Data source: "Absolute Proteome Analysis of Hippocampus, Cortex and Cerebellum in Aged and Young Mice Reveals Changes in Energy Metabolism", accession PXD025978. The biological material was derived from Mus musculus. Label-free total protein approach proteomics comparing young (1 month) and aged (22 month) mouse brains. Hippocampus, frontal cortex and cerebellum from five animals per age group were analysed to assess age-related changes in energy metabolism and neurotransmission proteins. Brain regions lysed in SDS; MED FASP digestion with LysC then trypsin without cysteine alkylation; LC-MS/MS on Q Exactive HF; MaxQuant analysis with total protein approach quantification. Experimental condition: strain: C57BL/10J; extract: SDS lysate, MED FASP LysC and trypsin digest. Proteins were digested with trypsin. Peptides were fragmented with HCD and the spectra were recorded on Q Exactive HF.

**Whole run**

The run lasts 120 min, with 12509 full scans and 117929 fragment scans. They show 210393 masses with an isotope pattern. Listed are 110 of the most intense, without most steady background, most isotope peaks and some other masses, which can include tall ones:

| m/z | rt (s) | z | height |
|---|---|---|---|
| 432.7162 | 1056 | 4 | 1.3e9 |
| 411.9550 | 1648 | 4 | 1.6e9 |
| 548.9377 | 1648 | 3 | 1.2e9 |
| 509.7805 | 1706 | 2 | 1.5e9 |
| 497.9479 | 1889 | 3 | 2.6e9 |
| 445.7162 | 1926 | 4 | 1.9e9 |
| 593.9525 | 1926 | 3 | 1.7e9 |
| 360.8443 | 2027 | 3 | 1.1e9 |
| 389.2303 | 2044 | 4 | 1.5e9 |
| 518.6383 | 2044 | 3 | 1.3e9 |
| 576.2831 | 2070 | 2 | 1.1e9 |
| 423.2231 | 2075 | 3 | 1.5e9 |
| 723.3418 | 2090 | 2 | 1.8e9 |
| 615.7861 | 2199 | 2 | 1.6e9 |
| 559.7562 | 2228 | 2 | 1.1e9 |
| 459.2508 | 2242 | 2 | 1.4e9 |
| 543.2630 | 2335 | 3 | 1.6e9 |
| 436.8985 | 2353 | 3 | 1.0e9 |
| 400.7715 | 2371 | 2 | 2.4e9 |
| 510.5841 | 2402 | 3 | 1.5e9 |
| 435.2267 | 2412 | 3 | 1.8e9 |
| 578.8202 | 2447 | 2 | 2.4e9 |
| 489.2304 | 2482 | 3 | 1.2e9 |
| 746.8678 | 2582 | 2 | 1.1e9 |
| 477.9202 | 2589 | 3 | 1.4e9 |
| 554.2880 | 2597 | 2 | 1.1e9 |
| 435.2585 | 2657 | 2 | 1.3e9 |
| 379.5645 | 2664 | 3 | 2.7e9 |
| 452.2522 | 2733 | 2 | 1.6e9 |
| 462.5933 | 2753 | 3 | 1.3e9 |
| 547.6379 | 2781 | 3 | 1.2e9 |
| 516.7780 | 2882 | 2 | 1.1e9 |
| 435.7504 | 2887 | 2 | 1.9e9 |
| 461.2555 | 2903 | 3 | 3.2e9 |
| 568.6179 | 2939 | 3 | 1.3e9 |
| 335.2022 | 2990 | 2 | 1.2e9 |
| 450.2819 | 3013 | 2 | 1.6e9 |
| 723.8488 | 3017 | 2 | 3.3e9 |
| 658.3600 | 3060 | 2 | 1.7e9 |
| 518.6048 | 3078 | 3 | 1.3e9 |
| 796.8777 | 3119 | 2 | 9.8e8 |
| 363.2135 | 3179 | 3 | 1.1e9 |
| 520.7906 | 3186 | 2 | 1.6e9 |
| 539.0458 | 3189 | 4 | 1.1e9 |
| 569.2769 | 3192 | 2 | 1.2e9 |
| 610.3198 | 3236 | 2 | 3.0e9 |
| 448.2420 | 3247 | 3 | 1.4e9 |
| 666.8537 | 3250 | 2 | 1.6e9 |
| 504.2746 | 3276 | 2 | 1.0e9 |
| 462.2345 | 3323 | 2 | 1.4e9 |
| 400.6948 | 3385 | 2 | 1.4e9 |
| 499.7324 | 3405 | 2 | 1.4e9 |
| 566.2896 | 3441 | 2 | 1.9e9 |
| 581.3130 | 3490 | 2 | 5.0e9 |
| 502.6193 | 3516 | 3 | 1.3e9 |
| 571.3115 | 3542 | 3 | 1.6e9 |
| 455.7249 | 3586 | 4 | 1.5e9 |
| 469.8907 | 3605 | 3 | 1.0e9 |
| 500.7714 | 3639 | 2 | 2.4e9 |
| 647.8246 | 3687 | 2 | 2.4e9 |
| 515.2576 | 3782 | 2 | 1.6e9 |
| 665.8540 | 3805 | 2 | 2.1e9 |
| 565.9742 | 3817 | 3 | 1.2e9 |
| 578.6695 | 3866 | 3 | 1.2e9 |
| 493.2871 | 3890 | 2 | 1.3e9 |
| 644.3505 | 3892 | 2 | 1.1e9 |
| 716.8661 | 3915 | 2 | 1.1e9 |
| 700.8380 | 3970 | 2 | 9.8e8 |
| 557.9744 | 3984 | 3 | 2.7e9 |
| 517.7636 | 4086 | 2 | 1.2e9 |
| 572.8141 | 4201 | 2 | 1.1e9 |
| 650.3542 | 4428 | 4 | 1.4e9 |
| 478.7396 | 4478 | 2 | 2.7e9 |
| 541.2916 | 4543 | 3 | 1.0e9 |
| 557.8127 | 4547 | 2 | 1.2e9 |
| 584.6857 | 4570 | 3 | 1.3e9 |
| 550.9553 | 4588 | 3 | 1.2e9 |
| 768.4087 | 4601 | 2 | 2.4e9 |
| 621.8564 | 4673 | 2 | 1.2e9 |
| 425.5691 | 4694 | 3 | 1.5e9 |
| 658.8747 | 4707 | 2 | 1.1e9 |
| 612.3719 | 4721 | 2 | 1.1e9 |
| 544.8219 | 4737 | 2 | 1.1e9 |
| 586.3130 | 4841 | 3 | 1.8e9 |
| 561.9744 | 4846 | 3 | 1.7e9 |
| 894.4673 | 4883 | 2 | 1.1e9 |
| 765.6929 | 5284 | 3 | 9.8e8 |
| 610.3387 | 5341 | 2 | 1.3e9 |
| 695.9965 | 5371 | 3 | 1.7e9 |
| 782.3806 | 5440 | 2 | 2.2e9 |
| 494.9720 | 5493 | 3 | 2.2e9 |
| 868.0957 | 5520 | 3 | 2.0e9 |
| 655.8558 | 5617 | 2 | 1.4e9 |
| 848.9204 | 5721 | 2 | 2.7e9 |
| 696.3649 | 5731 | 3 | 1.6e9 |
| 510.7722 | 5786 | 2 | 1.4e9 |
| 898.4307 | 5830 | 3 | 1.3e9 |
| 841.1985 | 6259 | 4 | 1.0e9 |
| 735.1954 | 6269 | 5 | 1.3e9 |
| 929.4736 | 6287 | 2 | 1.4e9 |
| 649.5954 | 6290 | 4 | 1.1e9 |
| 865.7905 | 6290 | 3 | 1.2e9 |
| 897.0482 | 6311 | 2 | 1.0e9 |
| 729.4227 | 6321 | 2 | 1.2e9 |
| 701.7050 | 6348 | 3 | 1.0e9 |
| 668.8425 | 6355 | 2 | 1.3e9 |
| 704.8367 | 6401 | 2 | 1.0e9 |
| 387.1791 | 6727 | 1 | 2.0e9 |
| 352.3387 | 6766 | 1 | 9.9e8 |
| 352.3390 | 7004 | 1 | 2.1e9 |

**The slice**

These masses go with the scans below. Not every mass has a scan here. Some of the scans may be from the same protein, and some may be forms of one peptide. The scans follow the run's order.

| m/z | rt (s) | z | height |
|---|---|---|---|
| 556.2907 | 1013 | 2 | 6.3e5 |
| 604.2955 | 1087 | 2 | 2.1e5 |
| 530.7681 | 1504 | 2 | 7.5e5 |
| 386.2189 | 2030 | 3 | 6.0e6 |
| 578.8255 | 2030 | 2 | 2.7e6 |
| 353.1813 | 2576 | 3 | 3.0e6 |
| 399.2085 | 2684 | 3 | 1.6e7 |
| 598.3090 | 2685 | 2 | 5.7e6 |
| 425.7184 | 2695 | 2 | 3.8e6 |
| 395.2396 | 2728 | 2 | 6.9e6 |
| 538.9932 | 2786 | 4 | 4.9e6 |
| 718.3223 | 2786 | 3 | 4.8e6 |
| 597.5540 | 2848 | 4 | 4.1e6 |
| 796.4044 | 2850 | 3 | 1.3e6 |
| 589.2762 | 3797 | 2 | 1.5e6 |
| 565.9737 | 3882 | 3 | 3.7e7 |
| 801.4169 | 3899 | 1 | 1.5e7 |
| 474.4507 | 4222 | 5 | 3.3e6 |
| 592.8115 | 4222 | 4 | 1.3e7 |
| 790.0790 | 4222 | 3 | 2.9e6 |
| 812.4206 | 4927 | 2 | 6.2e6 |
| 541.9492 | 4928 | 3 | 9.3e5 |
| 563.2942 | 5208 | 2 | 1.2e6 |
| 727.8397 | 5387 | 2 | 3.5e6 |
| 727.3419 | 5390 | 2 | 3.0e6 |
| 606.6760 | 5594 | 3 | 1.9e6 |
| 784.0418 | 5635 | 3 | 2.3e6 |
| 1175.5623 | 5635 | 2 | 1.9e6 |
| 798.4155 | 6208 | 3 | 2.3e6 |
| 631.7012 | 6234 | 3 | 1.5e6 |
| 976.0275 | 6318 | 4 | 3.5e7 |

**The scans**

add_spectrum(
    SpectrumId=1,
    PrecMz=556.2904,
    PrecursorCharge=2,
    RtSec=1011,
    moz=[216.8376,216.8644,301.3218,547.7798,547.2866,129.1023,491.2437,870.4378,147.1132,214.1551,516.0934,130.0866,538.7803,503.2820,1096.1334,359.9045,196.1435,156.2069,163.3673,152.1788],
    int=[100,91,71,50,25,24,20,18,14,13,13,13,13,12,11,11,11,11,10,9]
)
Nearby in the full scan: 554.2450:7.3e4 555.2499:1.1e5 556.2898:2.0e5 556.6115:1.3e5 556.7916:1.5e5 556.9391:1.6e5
Interpreted peaks: nothing assigned
Match: unknown

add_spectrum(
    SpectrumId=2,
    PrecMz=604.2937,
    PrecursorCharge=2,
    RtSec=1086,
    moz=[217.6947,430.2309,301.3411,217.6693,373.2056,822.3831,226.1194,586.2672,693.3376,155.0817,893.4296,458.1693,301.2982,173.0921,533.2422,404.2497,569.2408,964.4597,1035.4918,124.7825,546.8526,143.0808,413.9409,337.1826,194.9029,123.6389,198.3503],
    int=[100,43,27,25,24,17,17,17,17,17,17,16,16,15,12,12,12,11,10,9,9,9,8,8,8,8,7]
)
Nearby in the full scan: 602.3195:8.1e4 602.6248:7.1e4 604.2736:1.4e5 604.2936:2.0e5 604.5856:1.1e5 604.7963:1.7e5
Interpreted peaks:
| m/z | ion |
|---|---|
| 404.2497 | y_4 |
| 693.3376 | y_7 |
| 822.3831 | y_8 |
| 893.4296 | y_9 |
| 964.4597 | y_10 |
| 1035.4918 | y_11 |
| 173.0921 | b_2 |
| 155.0817 | b_2-H2O |
| 226.1194 | b_3-H2O |
Match: ATAAAESSDGSIK, probability 99%
From: Kalirin (Kalrn, A2CG49)

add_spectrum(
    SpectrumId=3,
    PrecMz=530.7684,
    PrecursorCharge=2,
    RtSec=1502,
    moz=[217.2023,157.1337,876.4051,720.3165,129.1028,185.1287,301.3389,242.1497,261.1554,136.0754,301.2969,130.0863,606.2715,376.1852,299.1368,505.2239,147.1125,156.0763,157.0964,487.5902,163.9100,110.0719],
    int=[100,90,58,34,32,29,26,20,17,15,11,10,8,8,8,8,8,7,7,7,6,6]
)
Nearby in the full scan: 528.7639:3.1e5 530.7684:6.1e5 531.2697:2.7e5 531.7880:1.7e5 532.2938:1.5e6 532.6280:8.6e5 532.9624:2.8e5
Interpreted peaks:
| m/z | ion |
|---|---|
| 147.1125 | y_1 |
| 261.1554 | y_2 |
| 376.1852 | y_3 |
| 505.2239 | y_4 |
| 606.2715 | y_5 |
| 720.3165 | y_6 |
| 876.4051 | y_8 |
| 185.1287 | b_2 |
| 242.1497 | b_3 |
| 129.1028 | y_1-H2O |
| 130.0863 | y_1-NH3 |
| 157.1337 | a_2 |
| 157.0964 | internal GV |
Match: ALGVNTEDNK, probability 99%
From: Kalirin (Kalrn, A2CG49)

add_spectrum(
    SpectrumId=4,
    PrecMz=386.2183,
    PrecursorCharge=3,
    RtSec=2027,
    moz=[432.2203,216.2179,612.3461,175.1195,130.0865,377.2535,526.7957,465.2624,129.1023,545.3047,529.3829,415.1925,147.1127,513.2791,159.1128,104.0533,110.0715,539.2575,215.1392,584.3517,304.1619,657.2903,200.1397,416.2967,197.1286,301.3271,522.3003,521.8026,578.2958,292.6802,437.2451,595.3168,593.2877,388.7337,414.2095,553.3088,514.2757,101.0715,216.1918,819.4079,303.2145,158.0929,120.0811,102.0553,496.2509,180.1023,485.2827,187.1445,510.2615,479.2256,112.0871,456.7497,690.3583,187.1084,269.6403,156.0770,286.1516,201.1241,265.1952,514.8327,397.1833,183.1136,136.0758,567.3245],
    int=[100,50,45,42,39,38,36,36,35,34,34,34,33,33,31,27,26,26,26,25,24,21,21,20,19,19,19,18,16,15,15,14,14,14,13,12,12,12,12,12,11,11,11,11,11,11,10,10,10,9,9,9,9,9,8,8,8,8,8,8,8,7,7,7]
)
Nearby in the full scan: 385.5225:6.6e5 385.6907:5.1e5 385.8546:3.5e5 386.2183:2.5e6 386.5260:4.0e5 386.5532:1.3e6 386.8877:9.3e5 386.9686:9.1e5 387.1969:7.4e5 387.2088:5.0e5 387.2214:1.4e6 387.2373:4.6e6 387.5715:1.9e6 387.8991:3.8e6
Interpreted peaks:
| m/z | ion |
|---|---|
| 175.1195 | y_1 |
| 304.1619 | y_2 |
| 432.2203 | y_3 |
| 545.3047 | y_4 |
| 465.2624 | y_7++ |
| 521.8026 | y_8++ |
| 513.2791 | b_4 |
| 612.3461 | b_5 |
| 158.0929 | y_1-NH3 |
| 286.1516 | y_2-H2O |
| 414.2095 | y_3-H2O |
| 415.1925 | y_3-NH3 |
| 456.7497 | y_7-NH3++ |
| 496.2509 | b_4-NH3 |
| 595.3168 | b_5-NH3 |
| 200.1397 | a_2 |
| 485.2827 | a_4 |
| 584.3517 | a_5 |
| 101.0715 | imm. Q |
| 102.0553 | imm. E |
| 112.0871 | imm. R-NH3 |
| 522.3003 | y_8++ isotope |
Match: NIREVIQER, probability 99%
From: Kalirin (Kalrn, A2CG49)

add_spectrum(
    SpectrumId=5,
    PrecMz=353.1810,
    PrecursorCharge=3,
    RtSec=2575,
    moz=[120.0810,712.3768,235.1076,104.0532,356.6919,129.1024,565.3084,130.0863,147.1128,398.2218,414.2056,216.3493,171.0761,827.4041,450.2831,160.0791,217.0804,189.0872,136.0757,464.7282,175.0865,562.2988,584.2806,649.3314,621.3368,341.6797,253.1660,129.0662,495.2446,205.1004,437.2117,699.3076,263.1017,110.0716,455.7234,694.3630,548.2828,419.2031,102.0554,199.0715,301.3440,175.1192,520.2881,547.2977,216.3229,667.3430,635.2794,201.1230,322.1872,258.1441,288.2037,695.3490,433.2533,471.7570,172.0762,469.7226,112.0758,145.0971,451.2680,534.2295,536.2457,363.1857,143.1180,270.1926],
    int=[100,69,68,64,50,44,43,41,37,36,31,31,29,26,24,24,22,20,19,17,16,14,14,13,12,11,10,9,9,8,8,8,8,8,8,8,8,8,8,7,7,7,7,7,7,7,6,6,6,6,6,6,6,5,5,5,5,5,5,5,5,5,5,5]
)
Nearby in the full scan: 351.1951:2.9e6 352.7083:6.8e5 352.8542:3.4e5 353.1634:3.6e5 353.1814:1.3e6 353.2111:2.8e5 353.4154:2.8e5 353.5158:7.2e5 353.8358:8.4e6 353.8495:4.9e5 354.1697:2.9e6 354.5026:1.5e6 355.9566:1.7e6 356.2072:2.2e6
Interpreted peaks:
| m/z | ion |
|---|---|
| 147.1128 | y_1 |
| 363.1857 | y_3 |
| 341.6797 | y_5++ |
| 398.2218 | y_6++ |
| 471.7570 | y_7++ |
| 263.1017 | b_2 |
| 695.3490 | b_5 |
| 129.1024 | y_1-H2O |
| 130.0863 | y_1-NH3 |
| 258.1441 | y_2-H2O |
| 235.1076 | a_2 |
| 433.2533 | internal LRY |
| 520.2881 | internal LRYS |
| 536.2457 | internal RYSE |
| 102.0554 | imm. E |
| 120.0810 | imm. F |
| 136.0757 | imm. Y |
Match: DFLRYSEK, probability 99%
From: Kalirin (Kalrn, A2CG49)
Probably co-isolated: MTDFDRFK, charge 3, m/z 353.84; its peaks: y_3 450.2831, y_4 565.3084, y_5 712.3768, y_6 827.4041

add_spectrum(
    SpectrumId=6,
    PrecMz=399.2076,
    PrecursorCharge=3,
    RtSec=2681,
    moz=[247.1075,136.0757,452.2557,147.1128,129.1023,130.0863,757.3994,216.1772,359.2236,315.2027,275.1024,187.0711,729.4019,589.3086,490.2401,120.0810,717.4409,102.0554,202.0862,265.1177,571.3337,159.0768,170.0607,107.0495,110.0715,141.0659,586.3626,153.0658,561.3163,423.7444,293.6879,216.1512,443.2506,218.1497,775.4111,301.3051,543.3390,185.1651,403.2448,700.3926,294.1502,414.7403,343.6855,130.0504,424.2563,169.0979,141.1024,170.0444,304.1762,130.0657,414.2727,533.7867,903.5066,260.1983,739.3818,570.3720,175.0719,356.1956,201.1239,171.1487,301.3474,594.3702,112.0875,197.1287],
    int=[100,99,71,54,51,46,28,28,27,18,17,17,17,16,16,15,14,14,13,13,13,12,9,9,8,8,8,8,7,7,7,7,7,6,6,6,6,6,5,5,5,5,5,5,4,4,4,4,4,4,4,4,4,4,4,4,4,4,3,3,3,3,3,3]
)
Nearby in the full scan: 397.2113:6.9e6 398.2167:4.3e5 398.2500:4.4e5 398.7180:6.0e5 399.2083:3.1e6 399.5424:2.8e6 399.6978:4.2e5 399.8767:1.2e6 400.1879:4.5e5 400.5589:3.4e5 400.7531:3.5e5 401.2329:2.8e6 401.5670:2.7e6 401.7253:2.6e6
Interpreted peaks:
| m/z | ion |
|---|---|
| 147.1128 | y_1 |
| 218.1497 | y_2 |
| 315.2027 | y_3 |
| 414.2727 | y_4 |
| 570.3720 | y_5 |
| 717.4409 | y_6 |
| 359.2236 | y_6++ |
| 423.7444 | y_7++ |
| 903.5066 | y_8 |
| 452.2557 | y_8++ |
| 533.7867 | y_9++ |
| 356.1956 | y_9+++ |
| 129.1023 | y_1-H2O |
| 130.0863 | y_1-NH3 |
| 201.1239 | y_2-NH3 |
| 414.7403 | y_7-H2O++ |
| 443.2506 | y_8-H2O++ |
| 275.1024 | b_2-H2O |
| 102.0554 | a_1 |
| 265.1177 | a_2 |
| 141.1024 | internal PA-CO |
| 159.0768 | internal GE-CO |
| 169.0979 | internal PA |
| 187.0711 | internal GE |
| 197.1287 | internal VP |
| 304.1762 | internal FR |
| 403.2448 | internal FRV |
| 490.2401 | internal GEFR |
| 112.0875 | imm. R-NH3 |
| 120.0810 | imm. F |
| 136.0757 | imm. Y |
Match: EYGEFRVPAK, probability 99%
From: Kalirin (Kalrn, A2CG49)

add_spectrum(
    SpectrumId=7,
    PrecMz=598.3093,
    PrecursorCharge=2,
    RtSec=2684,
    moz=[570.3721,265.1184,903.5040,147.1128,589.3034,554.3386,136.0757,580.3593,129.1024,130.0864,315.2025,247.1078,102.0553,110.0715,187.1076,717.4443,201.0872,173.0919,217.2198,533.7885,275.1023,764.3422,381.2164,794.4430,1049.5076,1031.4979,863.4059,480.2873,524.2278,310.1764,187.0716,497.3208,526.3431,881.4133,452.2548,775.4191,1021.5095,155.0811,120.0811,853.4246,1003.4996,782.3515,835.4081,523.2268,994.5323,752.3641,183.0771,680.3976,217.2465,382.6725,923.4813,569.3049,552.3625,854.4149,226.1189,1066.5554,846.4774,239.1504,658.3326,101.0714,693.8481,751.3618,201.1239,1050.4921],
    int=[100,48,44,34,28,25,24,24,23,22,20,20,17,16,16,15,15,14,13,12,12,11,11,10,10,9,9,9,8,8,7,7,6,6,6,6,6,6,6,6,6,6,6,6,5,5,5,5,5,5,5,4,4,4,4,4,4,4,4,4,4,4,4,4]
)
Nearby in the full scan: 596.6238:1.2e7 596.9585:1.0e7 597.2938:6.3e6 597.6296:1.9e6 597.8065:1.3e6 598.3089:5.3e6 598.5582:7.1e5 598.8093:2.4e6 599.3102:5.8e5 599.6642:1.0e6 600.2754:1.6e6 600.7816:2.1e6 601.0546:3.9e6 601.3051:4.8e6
Same neutral mass as scan 6, in a different charge state and at about the same time. The peaks in common include that scan's y_1, y_3, y_5, y_6, y_8, y_8++ and y_9++.
Interpreted peaks:
| m/z | ion |
|---|---|
| 147.1128 | y_1 |
| 315.2025 | y_3 |
| 570.3721 | y_5 |
| 717.4443 | y_6 |
| 846.4774 | y_7 |
| 903.5040 | y_8 |
| 452.2548 | y_8++ |
| 1066.5554 | y_9 |
| 533.7885 | y_9++ |
| 782.3515 | b_6 |
| 881.4133 | b_7 |
| 1049.5076 | b_9 |
| 129.1024 | y_1-H2O |
| 130.0864 | y_1-NH3 |
| 201.1239 | y_2-NH3 |
| 275.1023 | b_2-H2O |
| 764.3422 | b_6-H2O |
| 382.6725 | b_6-H2O++ |
| 863.4059 | b_7-H2O |
| 1031.4979 | b_9-H2O |
| 102.0553 | a_1 |
| 265.1184 | a_2 |
| 853.4246 | a_7 |
| 1021.5095 | a_9 |
| 589.3034 | parent-H2O++ |
| 187.0716 | internal GE |
| 120.0811 | imm. F |
| 136.0757 | imm. Y |
Match: EYGEFRVPAK, probability 99%
From: Kalirin (Kalrn, A2CG49)
Probably co-isolated: EAAENSLVAYK, charge 2, m/z 597.80; its peaks: b_2 201.0872, y_2 310.1764, y_3 381.2164, y_6 680.3976, y_7 794.4430, y_8 923.4813

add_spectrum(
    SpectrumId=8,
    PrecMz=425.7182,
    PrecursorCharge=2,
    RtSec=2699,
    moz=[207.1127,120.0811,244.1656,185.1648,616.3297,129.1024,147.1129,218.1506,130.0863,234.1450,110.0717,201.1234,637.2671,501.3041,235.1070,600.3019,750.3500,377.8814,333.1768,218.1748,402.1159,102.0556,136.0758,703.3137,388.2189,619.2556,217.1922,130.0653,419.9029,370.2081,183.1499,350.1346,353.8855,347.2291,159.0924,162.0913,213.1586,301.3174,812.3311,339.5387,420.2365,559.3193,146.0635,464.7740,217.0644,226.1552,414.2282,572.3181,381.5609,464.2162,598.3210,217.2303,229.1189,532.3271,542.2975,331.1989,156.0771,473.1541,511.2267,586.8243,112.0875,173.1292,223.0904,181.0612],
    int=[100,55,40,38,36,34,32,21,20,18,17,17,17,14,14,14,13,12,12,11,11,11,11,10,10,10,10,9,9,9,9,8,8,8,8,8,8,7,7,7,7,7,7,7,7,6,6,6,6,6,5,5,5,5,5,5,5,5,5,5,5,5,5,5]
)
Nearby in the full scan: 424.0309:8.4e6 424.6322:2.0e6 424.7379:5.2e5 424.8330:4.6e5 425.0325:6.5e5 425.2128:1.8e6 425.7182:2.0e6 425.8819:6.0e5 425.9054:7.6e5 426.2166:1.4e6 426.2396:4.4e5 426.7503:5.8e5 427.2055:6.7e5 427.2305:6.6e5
Interpreted peaks:
| m/z | ion |
|---|---|
| 147.1129 | y_1 |
| 244.1656 | y_2 |
| 331.1989 | y_3 |
| 388.2189 | y_4 |
| 501.3041 | y_5 |
| 616.3297 | y_6 |
| 235.1070 | b_2 |
| 350.1346 | b_3 |
| 129.1024 | y_1-H2O |
| 130.0863 | y_1-NH3 |
| 226.1552 | y_2-H2O |
| 370.2081 | y_4-H2O |
| 598.3210 | y_6-H2O |
| 207.1127 | a_2 |
| 201.1234 | internal DL-CO |
| 229.1189 | internal DL |
| 120.0811 | imm. F |
Match: SFDLGSPK, probability 99%
From: Kalirin (Kalrn, A2CG49)

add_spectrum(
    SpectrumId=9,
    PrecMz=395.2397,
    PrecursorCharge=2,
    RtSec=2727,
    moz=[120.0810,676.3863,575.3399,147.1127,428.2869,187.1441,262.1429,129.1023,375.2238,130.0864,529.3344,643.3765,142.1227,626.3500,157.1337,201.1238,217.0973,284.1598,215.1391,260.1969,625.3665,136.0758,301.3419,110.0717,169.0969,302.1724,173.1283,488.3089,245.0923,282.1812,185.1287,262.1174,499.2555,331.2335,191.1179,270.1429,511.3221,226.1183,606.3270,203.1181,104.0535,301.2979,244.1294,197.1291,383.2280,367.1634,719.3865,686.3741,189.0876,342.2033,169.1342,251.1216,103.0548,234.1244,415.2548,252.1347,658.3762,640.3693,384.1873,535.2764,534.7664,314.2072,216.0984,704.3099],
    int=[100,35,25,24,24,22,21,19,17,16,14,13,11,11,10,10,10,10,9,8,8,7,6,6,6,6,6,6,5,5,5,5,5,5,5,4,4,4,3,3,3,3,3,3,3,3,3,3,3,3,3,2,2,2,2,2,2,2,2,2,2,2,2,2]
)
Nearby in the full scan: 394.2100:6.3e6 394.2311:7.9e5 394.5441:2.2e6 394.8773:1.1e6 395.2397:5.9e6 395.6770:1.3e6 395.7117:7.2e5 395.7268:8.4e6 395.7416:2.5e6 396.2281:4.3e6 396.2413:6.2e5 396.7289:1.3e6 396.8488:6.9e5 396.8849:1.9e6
Interpreted peaks:
| m/z | ion |
|---|---|
| 147.1127 | y_1 |
| 262.1429 | y_2 |
| 375.2238 | y_3 |
| 488.3089 | y_4 |
| 575.3399 | y_5 |
| 676.3863 | y_6 |
| 215.1391 | b_2 |
| 302.1724 | b_3 |
| 415.2548 | b_4 |
| 129.1023 | y_1-H2O |
| 130.0864 | y_1-NH3 |
| 244.1294 | y_2-H2O |
| 658.3762 | y_6-H2O |
| 197.1291 | b_2-H2O |
| 284.1598 | b_3-H2O |
| 187.1441 | a_2 |
| 314.2072 | internal SLL |
| 342.2033 | internal LLD |
Match: ITSLLDK, probability 99%
From: Kalirin (Kalrn, A2CG49)

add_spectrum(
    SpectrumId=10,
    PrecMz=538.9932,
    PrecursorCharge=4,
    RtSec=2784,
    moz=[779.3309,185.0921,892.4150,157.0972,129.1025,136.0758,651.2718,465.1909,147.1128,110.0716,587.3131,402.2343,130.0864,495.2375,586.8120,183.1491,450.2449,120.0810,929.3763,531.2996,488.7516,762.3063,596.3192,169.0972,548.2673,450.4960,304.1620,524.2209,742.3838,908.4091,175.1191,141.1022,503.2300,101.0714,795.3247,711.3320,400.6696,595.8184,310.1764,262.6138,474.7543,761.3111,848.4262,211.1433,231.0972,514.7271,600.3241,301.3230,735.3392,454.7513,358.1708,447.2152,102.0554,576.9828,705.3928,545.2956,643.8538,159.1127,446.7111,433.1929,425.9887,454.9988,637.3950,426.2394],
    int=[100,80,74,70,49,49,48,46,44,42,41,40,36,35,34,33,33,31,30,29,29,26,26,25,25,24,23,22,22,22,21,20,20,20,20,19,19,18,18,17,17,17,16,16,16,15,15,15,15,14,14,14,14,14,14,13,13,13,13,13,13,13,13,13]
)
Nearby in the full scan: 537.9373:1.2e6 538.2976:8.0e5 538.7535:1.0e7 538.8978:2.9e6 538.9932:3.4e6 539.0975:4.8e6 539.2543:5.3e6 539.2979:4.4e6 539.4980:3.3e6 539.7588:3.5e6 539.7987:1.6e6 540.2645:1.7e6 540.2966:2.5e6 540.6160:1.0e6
Interpreted peaks:
| m/z | ion |
|---|---|
| 147.1128 | y_1 |
| 447.2152 | y_4 |
| 548.2673 | y_5 |
| 711.3320 | y_6 |
| 524.2209 | b_4 |
| 262.6138 | b_4++ |
| 400.6696 | b_6++ |
| 929.3763 | b_7 |
| 465.1909 | b_7++ |
| 514.7271 | b_8++ |
| 129.1025 | y_1-H2O |
| 130.0864 | y_1-NH3 |
| 908.4091 | y_8-H2O |
| 101.0714 | imm. Q |
| 102.0554 | imm. E |
| 110.0716 | imm. H |
| 120.0810 | imm. F |
| 136.0758 | imm. Y |
Match: RHDDFEEVAQNTYTNADK, probability 90%
From: Kalirin (Kalrn, A2CG49)

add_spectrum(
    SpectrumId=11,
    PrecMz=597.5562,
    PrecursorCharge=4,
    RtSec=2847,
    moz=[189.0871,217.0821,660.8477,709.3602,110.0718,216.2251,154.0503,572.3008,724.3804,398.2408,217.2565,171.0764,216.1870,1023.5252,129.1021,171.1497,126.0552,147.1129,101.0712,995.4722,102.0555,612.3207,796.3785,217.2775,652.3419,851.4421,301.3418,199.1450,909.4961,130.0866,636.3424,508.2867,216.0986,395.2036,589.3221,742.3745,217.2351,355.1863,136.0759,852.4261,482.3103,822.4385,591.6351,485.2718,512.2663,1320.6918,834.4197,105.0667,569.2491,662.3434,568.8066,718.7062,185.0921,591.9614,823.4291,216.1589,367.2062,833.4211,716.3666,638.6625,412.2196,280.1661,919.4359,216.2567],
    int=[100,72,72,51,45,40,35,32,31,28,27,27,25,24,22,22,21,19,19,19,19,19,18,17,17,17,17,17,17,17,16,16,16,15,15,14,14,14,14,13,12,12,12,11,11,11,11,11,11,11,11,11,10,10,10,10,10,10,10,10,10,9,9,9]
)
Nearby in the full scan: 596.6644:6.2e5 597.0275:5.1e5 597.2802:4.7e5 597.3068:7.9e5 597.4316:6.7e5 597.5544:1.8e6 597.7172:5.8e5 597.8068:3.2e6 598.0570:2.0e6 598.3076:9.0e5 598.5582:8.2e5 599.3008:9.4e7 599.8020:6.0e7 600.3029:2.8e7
Interpreted peaks:
| m/z | ion |
|---|---|
| 147.1129 | y_1 |
| 398.2408 | y_4 |
| 485.2718 | y_5 |
| 572.3008 | y_6 |
| 709.3602 | y_7 |
| 355.1863 | y_7++ |
| 822.4385 | y_8 |
| 909.4961 | y_9 |
| 1023.5252 | y_10 |
| 512.2663 | y_10++ |
| 568.8066 | y_11++ |
| 612.3207 | y_12++ |
| 1320.6918 | y_13 |
| 660.8477 | y_13++ |
| 638.6625 | y_18+++ |
| 662.3434 | y_19+++ |
| 724.3804 | y_21+++ |
| 217.0821 | b_2 |
| 852.4261 | b_8 |
| 995.4722 | b_19++ |
| 129.1021 | y_1-H2O |
| 130.0866 | y_1-NH3 |
| 652.3419 | y_13-NH3++ |
| 716.3666 | y_14-NH3++ |
| 823.4291 | y_16-H2O++ |
| 834.4197 | b_8-H2O |
| 189.0871 | a_2 |
| 185.0921 | internal PS |
| 216.0986 | internal QS |
| 395.2036 | internal SVAH |
| 412.2196 | internal PSLN |
| 101.0712 | imm. Q |
| 102.0555 | imm. E |
| 110.0718 | imm. H |
Match: SESVAHLQSQPSLNSIHSSPGPK, probability 99%
From: Kalirin (Kalrn, A2CG49)

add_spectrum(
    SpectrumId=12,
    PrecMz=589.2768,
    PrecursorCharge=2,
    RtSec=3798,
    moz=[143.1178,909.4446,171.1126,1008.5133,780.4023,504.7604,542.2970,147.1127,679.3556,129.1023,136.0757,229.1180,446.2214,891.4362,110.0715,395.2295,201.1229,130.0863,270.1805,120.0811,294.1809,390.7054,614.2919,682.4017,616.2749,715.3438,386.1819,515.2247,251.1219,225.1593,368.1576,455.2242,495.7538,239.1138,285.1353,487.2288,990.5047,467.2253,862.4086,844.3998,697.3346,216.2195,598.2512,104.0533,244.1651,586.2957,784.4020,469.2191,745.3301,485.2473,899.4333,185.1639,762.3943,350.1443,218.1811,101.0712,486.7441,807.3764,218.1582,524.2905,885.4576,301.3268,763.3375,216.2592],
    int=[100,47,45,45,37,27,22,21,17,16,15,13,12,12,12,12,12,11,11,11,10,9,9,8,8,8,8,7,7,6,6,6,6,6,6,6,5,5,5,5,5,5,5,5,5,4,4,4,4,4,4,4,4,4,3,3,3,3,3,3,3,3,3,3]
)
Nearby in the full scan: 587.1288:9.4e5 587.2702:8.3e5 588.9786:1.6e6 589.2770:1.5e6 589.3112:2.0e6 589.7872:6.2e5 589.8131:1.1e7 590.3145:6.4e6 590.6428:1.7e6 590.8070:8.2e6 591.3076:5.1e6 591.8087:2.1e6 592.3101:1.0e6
Interpreted peaks:
| m/z | ion |
|---|---|
| 147.1127 | y_1 |
| 485.2473 | y_4 |
| 784.4020 | y_6 |
| 899.4333 | y_7 |
| 129.1023 | y_1-H2O |
| 130.0863 | y_1-NH3 |
| 251.1219 | a_2 |
| 104.0533 | imm. M |
| 110.0715 | imm. H |
| 120.0811 | imm. F |
Match: MFDWISHNK, probability 90%
From: Kalirin (Kalrn, A2CG49)

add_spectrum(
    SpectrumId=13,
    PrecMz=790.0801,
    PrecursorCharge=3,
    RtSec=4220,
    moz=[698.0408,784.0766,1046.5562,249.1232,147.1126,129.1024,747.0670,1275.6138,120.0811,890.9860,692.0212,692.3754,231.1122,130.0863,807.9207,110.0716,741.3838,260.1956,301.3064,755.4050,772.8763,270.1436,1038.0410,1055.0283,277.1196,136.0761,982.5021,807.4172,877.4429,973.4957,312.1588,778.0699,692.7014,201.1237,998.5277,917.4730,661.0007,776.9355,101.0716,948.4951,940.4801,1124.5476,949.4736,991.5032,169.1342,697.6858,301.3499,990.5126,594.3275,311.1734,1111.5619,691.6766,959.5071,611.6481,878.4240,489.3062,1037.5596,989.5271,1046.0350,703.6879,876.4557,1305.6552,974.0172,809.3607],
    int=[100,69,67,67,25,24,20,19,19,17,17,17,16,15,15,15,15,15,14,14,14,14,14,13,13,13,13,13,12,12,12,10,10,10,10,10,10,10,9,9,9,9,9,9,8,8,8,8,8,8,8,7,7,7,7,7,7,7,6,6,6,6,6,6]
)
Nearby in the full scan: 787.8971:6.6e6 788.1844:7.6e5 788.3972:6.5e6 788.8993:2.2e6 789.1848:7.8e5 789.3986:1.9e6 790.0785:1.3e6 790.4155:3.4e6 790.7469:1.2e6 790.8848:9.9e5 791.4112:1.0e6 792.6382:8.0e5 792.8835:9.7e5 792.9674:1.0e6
Interpreted peaks:
| m/z | ion |
|---|---|
| 147.1126 | y_1 |
| 260.1956 | y_2 |
| 489.3062 | y_4 |
| 755.4050 | y_6 |
| 776.9355 | y_13++ |
| 890.9860 | y_15++ |
| 948.4951 | y_16++ |
| 1046.5562 | y_18++ |
| 698.0408 | y_18+++ |
| 747.0670 | y_19+++ |
| 277.1196 | b_2 |
| 807.4172 | b_14++ |
| 940.4801 | b_16++ |
| 1055.0283 | b_18++ |
| 1111.5619 | b_19++ |
| 129.1024 | y_1-H2O |
| 130.0863 | y_1-NH3 |
| 989.5271 | y_17-NH3++ |
| 1037.5596 | y_18-H2O++ |
| 1038.0410 | y_18-NH3++ |
| 741.3838 | b_13-NH3++ |
| 1046.0350 | b_18-H2O++ |
| 249.1232 | a_2 |
| 784.0766 | parent-H2O+++ |
| 101.0716 | imm. Q |
| 110.0716 | imm. H |
| 120.0811 | imm. F |
| 807.9207 | b_14++ isotope |
Match: EFPVDVEGSRRLIDEHTQLK, probability 90%
From: Kalirin (Kalrn, A2CG49)

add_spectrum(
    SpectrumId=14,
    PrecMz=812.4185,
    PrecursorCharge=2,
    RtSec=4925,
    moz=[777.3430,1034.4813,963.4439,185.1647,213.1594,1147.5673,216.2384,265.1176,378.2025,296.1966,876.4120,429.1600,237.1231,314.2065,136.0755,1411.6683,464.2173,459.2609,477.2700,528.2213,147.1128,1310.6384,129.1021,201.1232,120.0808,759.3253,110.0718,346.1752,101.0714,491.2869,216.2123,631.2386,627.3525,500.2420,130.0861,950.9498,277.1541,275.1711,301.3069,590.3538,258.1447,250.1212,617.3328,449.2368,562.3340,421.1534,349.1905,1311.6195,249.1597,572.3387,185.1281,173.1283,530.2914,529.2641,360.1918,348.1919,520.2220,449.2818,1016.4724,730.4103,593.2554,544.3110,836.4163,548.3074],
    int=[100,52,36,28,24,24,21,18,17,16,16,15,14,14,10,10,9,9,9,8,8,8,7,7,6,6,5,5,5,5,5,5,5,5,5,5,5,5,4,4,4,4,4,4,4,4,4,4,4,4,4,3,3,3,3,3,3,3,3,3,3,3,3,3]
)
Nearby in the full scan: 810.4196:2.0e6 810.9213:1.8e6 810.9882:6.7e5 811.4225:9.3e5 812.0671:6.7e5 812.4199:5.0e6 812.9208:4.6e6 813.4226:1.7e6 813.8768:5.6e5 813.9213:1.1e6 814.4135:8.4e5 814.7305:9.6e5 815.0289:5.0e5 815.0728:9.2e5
Interpreted peaks:
| m/z | ion |
|---|---|
| 147.1128 | y_1 |
| 250.1212 | y_2 |
| 349.1905 | y_3 |
| 464.2173 | y_4 |
| 593.2554 | y_5 |
| 777.3430 | y_7 |
| 876.4120 | y_8 |
| 963.4439 | y_9 |
| 1034.4813 | y_10 |
| 1147.5673 | y_11 |
| 1310.6384 | y_12 |
| 1411.6683 | y_13 |
| 213.1594 | b_2 |
| 314.2065 | b_3 |
| 477.2700 | b_4 |
| 590.3538 | b_5 |
| 129.1021 | y_1-H2O |
| 130.0861 | y_1-NH3 |
| 1016.4724 | y_10-H2O |
| 296.1966 | b_3-H2O |
| 459.2609 | b_4-H2O |
| 572.3387 | b_5-H2O |
| 730.4103 | b_7-H2O |
| 185.1647 | a_2 |
| 173.1283 | internal VT-CO |
| 185.1281 | internal LA |
| 201.1232 | internal VT |
| 237.1231 | internal TY-CO |
| 249.1597 | internal YL-CO |
| 258.1447 | internal ASV |
| 265.1176 | internal TY |
| 277.1541 | internal YL |
| 348.1919 | internal YLA |
| 360.1918 | internal TYL-H2O |
| 378.2025 | internal TYL |
| 429.1600 | internal PSED |
| 449.2368 | internal TYLA |
| 631.2386 | internal PSEDVC |
| 136.0755 | imm. Y |
Match: LVTYLASVPSEDVCK, probability 99%
From: Kalirin (Kalrn, A2CG49)

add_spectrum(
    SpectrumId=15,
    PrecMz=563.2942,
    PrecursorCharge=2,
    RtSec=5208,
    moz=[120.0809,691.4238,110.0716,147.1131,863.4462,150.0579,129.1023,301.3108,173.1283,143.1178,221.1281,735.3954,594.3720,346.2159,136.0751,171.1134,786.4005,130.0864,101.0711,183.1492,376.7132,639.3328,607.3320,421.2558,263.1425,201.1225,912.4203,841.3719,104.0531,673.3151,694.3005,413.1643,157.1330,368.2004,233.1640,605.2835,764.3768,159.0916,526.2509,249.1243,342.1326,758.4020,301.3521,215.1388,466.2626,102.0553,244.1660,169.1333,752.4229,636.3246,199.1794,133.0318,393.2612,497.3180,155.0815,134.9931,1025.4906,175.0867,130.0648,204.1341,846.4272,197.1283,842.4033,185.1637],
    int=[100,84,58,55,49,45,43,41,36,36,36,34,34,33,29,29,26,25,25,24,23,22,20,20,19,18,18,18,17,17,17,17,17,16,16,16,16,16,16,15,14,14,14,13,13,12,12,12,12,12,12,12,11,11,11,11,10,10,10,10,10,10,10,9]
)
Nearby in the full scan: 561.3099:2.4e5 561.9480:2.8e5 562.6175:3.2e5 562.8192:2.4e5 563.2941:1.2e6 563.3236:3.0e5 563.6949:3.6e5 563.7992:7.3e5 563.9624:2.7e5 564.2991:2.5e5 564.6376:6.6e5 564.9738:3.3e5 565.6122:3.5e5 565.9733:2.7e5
Interpreted peaks:
| m/z | ion |
|---|---|
| 150.0579 | y_1 |
| 263.1425 | y_2 |
| 842.4033 | y_6 |
| 171.1134 | b_2 |
| 421.2558 | b_4 |
| 607.3320 | b_5 |
| 735.3954 | b_6 |
| 368.2004 | b_6++ |
| 863.4462 | b_7 |
| 846.4272 | b_7-NH3 |
| 143.1178 | a_2 |
| 393.2612 | a_4 |
| 101.0711 | imm. Q |
| 104.0531 | imm. M |
| 110.0716 | imm. H |
| 159.0916 | imm. W |
Match: VALHWQQLM, probability 90%
From: Kalirin (Kalrn, A2CG49)

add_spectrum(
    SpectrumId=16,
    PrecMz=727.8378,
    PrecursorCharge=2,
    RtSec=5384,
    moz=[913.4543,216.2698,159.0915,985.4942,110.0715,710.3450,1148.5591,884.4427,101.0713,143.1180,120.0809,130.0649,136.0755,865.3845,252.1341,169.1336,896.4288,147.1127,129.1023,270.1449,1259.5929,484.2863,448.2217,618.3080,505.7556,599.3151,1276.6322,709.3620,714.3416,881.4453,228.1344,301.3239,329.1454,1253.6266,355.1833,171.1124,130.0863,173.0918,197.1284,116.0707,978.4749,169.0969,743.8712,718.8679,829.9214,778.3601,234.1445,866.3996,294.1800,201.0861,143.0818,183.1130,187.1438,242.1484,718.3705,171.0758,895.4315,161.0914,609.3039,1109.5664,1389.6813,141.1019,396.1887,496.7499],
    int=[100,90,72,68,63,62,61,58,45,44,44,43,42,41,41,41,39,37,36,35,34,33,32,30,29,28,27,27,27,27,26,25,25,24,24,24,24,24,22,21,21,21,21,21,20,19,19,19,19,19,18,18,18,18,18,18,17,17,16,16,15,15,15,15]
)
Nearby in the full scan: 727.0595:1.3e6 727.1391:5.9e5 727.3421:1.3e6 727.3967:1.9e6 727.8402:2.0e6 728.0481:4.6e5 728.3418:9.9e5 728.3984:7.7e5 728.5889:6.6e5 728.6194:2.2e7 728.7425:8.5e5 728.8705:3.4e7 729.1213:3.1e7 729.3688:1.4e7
Interpreted peaks:
| m/z | ion |
|---|---|
| 147.1127 | y_1 |
| 778.3601 | y_7 |
| 865.3845 | y_8 |
| 978.4749 | y_9 |
| 201.0861 | b_2 |
| 329.1454 | b_3 |
| 129.1023 | y_1-H2O |
| 130.0863 | y_1-NH3 |
| 618.3080 | y_11-H2O++ |
| 173.0918 | a_2 |
| 101.0713 | imm. Q |
| 120.0809 | imm. F |
| 159.0915 | imm. W |
Match: AEQFLSGVDAWCK picked at isotope +1, probability 75%
From: Kalirin (Kalrn, A2CG49), if the peptide is right

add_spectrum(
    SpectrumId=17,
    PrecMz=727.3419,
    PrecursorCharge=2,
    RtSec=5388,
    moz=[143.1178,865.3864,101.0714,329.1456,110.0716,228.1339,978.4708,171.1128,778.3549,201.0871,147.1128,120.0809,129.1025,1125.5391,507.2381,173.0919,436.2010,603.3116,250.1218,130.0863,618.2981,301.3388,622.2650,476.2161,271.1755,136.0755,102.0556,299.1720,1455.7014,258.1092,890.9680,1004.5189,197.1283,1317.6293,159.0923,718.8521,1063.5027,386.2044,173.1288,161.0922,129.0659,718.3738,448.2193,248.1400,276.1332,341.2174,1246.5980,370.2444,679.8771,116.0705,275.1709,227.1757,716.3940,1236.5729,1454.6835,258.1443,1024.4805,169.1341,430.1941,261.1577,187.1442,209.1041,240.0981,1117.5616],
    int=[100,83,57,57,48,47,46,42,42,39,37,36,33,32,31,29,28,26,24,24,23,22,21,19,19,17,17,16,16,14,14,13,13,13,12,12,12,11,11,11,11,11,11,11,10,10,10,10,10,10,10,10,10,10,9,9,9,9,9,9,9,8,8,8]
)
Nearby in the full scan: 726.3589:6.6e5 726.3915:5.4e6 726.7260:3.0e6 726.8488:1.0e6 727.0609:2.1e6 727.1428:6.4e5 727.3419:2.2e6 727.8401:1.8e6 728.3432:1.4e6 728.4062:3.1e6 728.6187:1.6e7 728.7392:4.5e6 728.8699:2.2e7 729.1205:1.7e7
Interpreted peaks:
| m/z | ion |
|---|---|
| 147.1128 | y_1 |
| 250.1218 | y_2 |
| 436.2010 | y_3 |
| 507.2381 | y_4 |
| 622.2650 | y_5 |
| 778.3549 | y_7 |
| 865.3864 | y_8 |
| 978.4708 | y_9 |
| 1125.5391 | y_10 |
| 201.0871 | b_2 |
| 329.1456 | b_3 |
| 476.2161 | b_4 |
| 129.1025 | y_1-H2O |
| 130.0863 | y_1-NH3 |
| 1236.5729 | y_11-NH3 |
| 618.2981 | y_11-H2O++ |
| 173.0919 | a_2 |
| 448.2193 | a_4 |
| 240.0981 | internal EQ-H2O |
| 248.1400 | internal QF-CO |
| 258.1092 | internal EQ |
| 258.1443 | internal LSG |
| 261.1577 | internal FL |
| 276.1332 | internal QF |
| 101.0714 | imm. Q |
| 102.0556 | imm. E |
| 120.0809 | imm. F |
| 159.0923 | imm. W |
Match: AEQFLSGVDAWCK, probability 99%
From: Kalirin (Kalrn, A2CG49)

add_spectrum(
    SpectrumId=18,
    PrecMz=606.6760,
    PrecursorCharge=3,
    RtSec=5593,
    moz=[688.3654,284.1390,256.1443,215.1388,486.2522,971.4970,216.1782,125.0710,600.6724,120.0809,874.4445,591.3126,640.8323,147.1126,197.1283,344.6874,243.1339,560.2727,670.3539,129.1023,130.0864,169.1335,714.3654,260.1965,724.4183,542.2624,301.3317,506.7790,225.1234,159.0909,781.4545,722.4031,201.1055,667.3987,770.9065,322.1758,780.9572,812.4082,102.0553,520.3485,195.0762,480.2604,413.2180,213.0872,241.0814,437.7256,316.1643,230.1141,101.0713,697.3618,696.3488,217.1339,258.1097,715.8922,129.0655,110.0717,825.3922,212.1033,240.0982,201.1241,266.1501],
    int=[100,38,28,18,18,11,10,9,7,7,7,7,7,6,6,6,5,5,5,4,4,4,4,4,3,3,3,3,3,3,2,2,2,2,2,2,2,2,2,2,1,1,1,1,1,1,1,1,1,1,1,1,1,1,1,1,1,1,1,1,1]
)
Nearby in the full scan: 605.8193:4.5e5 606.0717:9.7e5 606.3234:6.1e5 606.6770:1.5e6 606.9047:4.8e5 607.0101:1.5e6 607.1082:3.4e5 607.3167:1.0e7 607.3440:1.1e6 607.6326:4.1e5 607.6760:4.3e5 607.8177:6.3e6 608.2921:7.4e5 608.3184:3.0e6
Interpreted peaks:
| m/z | ion |
|---|---|
| 147.1126 | y_1 |
| 260.1965 | y_2 |
| 520.3485 | y_4 |
| 722.4031 | y_6 |
| 667.3987 | y_11++ |
| 724.4183 | y_12++ |
| 780.9572 | y_13++ |
| 258.1097 | b_2 |
| 129.1023 | y_1-H2O |
| 130.0864 | y_1-NH3 |
| 240.0982 | b_2-H2O |
| 241.0814 | b_2-NH3 |
| 640.8323 | b_11-H2O++ |
| 714.3654 | b_12-H2O++ |
| 770.9065 | b_13-H2O++ |
| 101.0713 | a_1 |
| 230.1141 | a_2 |
| 600.6724 | parent-H2O+++ |
| 102.0553 | imm. E |
| 120.0809 | imm. F |
| 781.4545 | y_13++ isotope |
Match: QEINQRLTLSDFLIK, probability 95%
From: Kalirin (Kalrn, A2CG49)

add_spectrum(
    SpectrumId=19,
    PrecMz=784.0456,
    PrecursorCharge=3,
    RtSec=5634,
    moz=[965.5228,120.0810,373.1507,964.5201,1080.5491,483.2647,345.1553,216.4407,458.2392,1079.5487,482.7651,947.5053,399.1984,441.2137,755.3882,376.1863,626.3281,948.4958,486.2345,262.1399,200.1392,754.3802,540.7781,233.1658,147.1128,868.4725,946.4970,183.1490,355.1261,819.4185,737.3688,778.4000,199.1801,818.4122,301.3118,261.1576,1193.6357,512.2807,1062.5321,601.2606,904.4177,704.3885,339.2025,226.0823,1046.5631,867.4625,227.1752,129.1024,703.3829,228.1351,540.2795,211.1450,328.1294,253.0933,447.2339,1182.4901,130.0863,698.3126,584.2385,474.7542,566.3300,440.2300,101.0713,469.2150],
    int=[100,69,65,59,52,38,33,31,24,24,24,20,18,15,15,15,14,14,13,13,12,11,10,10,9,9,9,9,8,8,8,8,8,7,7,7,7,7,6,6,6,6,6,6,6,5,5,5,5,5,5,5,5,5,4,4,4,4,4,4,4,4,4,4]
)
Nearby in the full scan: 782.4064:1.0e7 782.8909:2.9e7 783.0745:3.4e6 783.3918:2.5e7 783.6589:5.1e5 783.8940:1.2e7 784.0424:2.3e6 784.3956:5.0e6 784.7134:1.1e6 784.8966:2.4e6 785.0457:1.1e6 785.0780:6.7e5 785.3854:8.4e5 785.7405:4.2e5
Interpreted peaks:
| m/z | ion |
|---|---|
| 147.1128 | y_1 |
| 778.4000 | y_6 |
| 1182.4901 | y_10 |
| 227.1752 | b_2 |
| 755.3882 | b_7 |
| 868.4725 | b_8 |
| 129.1024 | y_1-H2O |
| 130.0863 | y_1-NH3 |
| 737.3688 | b_7-H2O |
| 199.1801 | a_2 |
| 101.0713 | imm. Q |
Match: LLEAAEQLAQTGECDPEEIYK, probability 90%
From: Kalirin (Kalrn, A2CG49)

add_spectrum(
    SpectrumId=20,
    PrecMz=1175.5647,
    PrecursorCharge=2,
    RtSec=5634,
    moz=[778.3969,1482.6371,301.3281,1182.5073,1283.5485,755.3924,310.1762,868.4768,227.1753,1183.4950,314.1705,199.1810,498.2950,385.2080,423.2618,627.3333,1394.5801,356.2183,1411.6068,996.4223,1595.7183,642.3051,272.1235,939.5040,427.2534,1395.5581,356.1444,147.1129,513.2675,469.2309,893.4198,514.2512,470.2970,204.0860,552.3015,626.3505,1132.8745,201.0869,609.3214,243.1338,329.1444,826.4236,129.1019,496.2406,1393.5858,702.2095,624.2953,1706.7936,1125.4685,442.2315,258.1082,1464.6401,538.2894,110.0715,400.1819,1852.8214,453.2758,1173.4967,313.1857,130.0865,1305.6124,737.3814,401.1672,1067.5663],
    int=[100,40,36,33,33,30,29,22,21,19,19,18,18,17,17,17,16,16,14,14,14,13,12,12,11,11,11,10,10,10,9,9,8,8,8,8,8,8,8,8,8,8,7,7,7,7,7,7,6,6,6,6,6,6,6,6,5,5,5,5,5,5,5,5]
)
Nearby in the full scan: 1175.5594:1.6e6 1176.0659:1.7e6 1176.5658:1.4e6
Same neutral mass as scan 19, in a different charge state and at about the same time. The peaks in common include scan 19's b_2, b_7, b_8, y_1, y_6 and y_10.
Interpreted peaks:
| m/z | ion |
|---|---|
| 147.1129 | y_1 |
| 310.1762 | y_2 |
| 423.2618 | y_3 |
| 552.3015 | y_4 |
| 778.3969 | y_6 |
| 893.4198 | y_7 |
| 996.4223 | y_8 |
| 1125.4685 | y_9 |
| 1182.5073 | y_10 |
| 1283.5485 | y_11 |
| 1411.6068 | y_12 |
| 1482.6371 | y_13 |
| 1595.7183 | y_14 |
| 1852.8214 | y_16 |
| 227.1753 | b_2 |
| 356.2183 | b_3 |
| 427.2534 | b_4 |
| 498.2950 | b_5 |
| 627.3333 | b_6 |
| 755.3924 | b_7 |
| 868.4768 | b_8 |
| 939.5040 | b_9 |
| 1067.5663 | b_10 |
| 129.1019 | y_1-H2O |
| 130.0865 | y_1-NH3 |
| 1393.5858 | y_12-H2O |
| 1394.5801 | y_12-NH3 |
| 1464.6401 | y_13-H2O |
| 609.3214 | b_6-H2O |
| 737.3814 | b_7-H2O |
| 199.1810 | a_2 |
| 470.2970 | a_5 |
| 201.0869 | internal EA |
| 243.1338 | internal LE |
| 258.1082 | internal EQ |
| 272.1235 | internal EAA |
| 313.1857 | internal QLA |
| 314.1705 | internal LEA |
| 329.1444 | internal AEQ |
| 356.1444 | internal PEE |
| 385.2080 | internal LEAA |
| 400.1819 | internal AAEQ |
| 401.1672 | internal EAAE |
| 442.2315 | internal AEQL |
| 469.2309 | internal PEEI |
Match: LLEAAEQLAQTGECDPEEIYK, probability 99%
From: Kalirin (Kalrn, A2CG49)

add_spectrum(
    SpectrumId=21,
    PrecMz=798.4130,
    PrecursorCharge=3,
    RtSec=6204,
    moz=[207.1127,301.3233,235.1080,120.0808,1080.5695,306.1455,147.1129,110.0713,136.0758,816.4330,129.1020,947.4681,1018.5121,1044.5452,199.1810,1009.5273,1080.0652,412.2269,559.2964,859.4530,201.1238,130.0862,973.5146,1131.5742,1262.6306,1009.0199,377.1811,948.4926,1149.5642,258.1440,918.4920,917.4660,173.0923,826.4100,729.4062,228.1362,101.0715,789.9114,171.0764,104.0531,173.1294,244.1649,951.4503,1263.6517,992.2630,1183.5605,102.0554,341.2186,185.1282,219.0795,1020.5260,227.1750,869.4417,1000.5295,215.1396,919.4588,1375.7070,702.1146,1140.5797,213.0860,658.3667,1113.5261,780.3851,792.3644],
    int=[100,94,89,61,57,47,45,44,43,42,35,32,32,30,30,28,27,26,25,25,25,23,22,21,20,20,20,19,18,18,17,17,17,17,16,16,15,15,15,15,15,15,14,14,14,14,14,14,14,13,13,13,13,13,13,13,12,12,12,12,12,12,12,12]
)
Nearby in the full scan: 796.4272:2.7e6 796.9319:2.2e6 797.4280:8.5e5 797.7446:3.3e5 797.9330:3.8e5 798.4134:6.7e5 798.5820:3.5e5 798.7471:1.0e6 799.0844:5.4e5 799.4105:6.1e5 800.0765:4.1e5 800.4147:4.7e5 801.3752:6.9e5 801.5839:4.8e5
Interpreted peaks:
| m/z | ion |
|---|---|
| 147.1129 | y_1 |
| 412.2269 | y_3 |
| 559.2964 | y_4 |
| 658.3667 | y_5 |
| 729.4062 | y_6 |
| 816.4330 | y_7 |
| 947.4681 | y_8 |
| 1018.5121 | y_9 |
| 859.4530 | y_15++ |
| 973.5146 | y_17++ |
| 1009.0199 | y_18++ |
| 1044.5452 | y_19++ |
| 1080.0652 | y_20++ |
| 235.1080 | b_2 |
| 306.1455 | b_3 |
| 377.1811 | b_4 |
| 1149.5642 | b_11 |
| 1262.6306 | b_12 |
| 1375.7070 | b_13 |
| 129.1020 | y_1-H2O |
| 130.0862 | y_1-NH3 |
| 258.1440 | y_2-NH3 |
| 1000.5295 | y_18-NH3++ |
| 780.3851 | b_15-H2O++ |
| 207.1127 | a_2 |
| 185.1282 | internal AL |
| 199.1810 | internal IL-CO |
| 215.1396 | internal TI |
| 219.0795 | internal MS |
| 227.1750 | internal IL |
| 101.0715 | imm. Q |
| 102.0554 | imm. E |
| 104.0531 | imm. M |
| 110.0713 | imm. H |
| 120.0808 | imm. F |
| 1009.5273 | y_18++ isotope |
| 1080.5695 | y_20++ isotope |
Match: SFAAALDERSTILAMSAVFHQK, probability 99%
From: Kalirin (Kalrn, A2CG49)

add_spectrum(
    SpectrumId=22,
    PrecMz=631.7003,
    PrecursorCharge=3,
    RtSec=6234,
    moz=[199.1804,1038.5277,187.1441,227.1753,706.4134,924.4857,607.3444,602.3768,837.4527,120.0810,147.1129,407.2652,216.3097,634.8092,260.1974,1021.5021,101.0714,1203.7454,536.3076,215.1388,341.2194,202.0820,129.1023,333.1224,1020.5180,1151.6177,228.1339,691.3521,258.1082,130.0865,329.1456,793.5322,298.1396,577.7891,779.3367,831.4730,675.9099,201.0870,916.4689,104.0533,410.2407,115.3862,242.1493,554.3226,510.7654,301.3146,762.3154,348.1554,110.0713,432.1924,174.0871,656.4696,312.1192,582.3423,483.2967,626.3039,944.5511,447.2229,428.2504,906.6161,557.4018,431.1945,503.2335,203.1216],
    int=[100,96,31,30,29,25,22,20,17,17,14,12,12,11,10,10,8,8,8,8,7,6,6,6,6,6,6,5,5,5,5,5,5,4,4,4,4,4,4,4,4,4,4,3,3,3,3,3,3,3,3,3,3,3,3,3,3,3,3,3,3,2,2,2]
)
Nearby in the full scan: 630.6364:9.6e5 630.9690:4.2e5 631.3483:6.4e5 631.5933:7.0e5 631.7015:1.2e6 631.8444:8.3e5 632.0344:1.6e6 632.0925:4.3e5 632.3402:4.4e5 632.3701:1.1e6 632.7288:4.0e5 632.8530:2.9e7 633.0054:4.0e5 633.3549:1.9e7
Interpreted peaks:
| m/z | ion |
|---|---|
| 147.1129 | y_1 |
| 260.1974 | y_2 |
| 187.1441 | y_3++ |
| 557.4018 | y_5 |
| 656.4696 | y_6 |
| 793.5322 | y_7 |
| 906.6161 | y_8 |
| 1203.7454 | y_11 |
| 602.3768 | y_11++ |
| 675.9099 | y_12++ |
| 215.1388 | b_2 |
| 129.1023 | y_1-H2O |
| 130.0865 | y_1-NH3 |
| 831.4730 | y_15-NH3++ |
| 298.1396 | internal PAE |
| 329.1456 | internal QEA |
| 348.1554 | internal EAF |
| 101.0714 | imm. Q |
| 110.0713 | imm. H |
| 120.0810 | imm. F |
Match: TLQEAFPAEIHVALIIK, probability 99%
From: Kalirin (Kalrn, A2CG49)

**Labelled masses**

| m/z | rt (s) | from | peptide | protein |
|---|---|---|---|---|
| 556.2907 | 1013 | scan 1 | unlabelled | - |
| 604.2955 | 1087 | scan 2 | ATAAAESSDGSIK | Kalrn |
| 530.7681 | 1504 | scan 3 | ALGVNTEDNK | Kalrn |
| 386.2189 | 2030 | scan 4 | NIREVIQER | Kalrn |
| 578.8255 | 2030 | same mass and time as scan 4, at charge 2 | NIREVIQER | Kalrn |
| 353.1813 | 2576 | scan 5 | DFLRYSEK | Kalrn |
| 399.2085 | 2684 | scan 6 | EYGEFRVPAK | Kalrn |
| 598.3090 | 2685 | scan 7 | EYGEFRVPAK | Kalrn |
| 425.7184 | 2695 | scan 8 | SFDLGSPK | Kalrn |
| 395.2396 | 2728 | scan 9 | ITSLLDK | Kalrn |
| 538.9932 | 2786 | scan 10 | RHDDFEEVAQNTYTNADK | Kalrn |
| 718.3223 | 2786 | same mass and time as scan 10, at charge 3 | RHDDFEEVAQNTYTNADK | Kalrn |
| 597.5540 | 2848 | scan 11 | SESVAHLQSQPSLNSIHSSPGPK | Kalrn |
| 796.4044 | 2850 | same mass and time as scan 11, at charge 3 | SESVAHLQSQPSLNSIHSSPGPK | Kalrn |
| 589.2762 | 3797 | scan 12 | MFDWISHNK | Kalrn |
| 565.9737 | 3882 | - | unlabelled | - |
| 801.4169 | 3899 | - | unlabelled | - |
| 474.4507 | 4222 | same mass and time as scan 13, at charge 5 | EFPVDVEGSRRLIDEHTQLK | Kalrn |
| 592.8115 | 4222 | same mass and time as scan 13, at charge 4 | EFPVDVEGSRRLIDEHTQLK | Kalrn |
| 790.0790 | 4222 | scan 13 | EFPVDVEGSRRLIDEHTQLK | Kalrn |
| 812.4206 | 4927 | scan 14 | LVTYLASVPSEDVCK | Kalrn |
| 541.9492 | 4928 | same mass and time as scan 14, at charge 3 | LVTYLASVPSEDVCK | Kalrn |
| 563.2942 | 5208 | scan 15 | VALHWQQLM | Kalrn |
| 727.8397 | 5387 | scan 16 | AEQFLSGVDAWCK picked at isotope +1 (uncertain) | Kalrn, if the peptide is right |
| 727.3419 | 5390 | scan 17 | AEQFLSGVDAWCK | Kalrn |
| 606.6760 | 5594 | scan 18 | QEINQRLTLSDFLIK | Kalrn |
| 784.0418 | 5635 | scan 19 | LLEAAEQLAQTGECDPEEIYK | Kalrn |
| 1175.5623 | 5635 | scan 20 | LLEAAEQLAQTGECDPEEIYK | Kalrn |
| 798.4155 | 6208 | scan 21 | SFAAALDERSTILAMSAVFHQK | Kalrn |
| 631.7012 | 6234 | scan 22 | TLQEAFPAEIHVALIIK | Kalrn |
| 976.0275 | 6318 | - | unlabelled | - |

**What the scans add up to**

- Scans 2, 3, 4, 5, 6, 7, 8, 9, 10, 11, 12, 13, 14, 15, 17, 18, 19, 20, 21 and 22: 18 peptides of Kalirin (Kalrn, A2CG49). These scans cover residues 59-73, 96-112, 197-216, 263-269, 304-312, 384-418, 561-599, 957-965, 1146-1155, 1210-1219, 1547-1555, 1711-1733, 1771-1778, 2015-2029, 2043-2050 and 2358-2370 of its 2964 residues. Scan 16 may belong here too.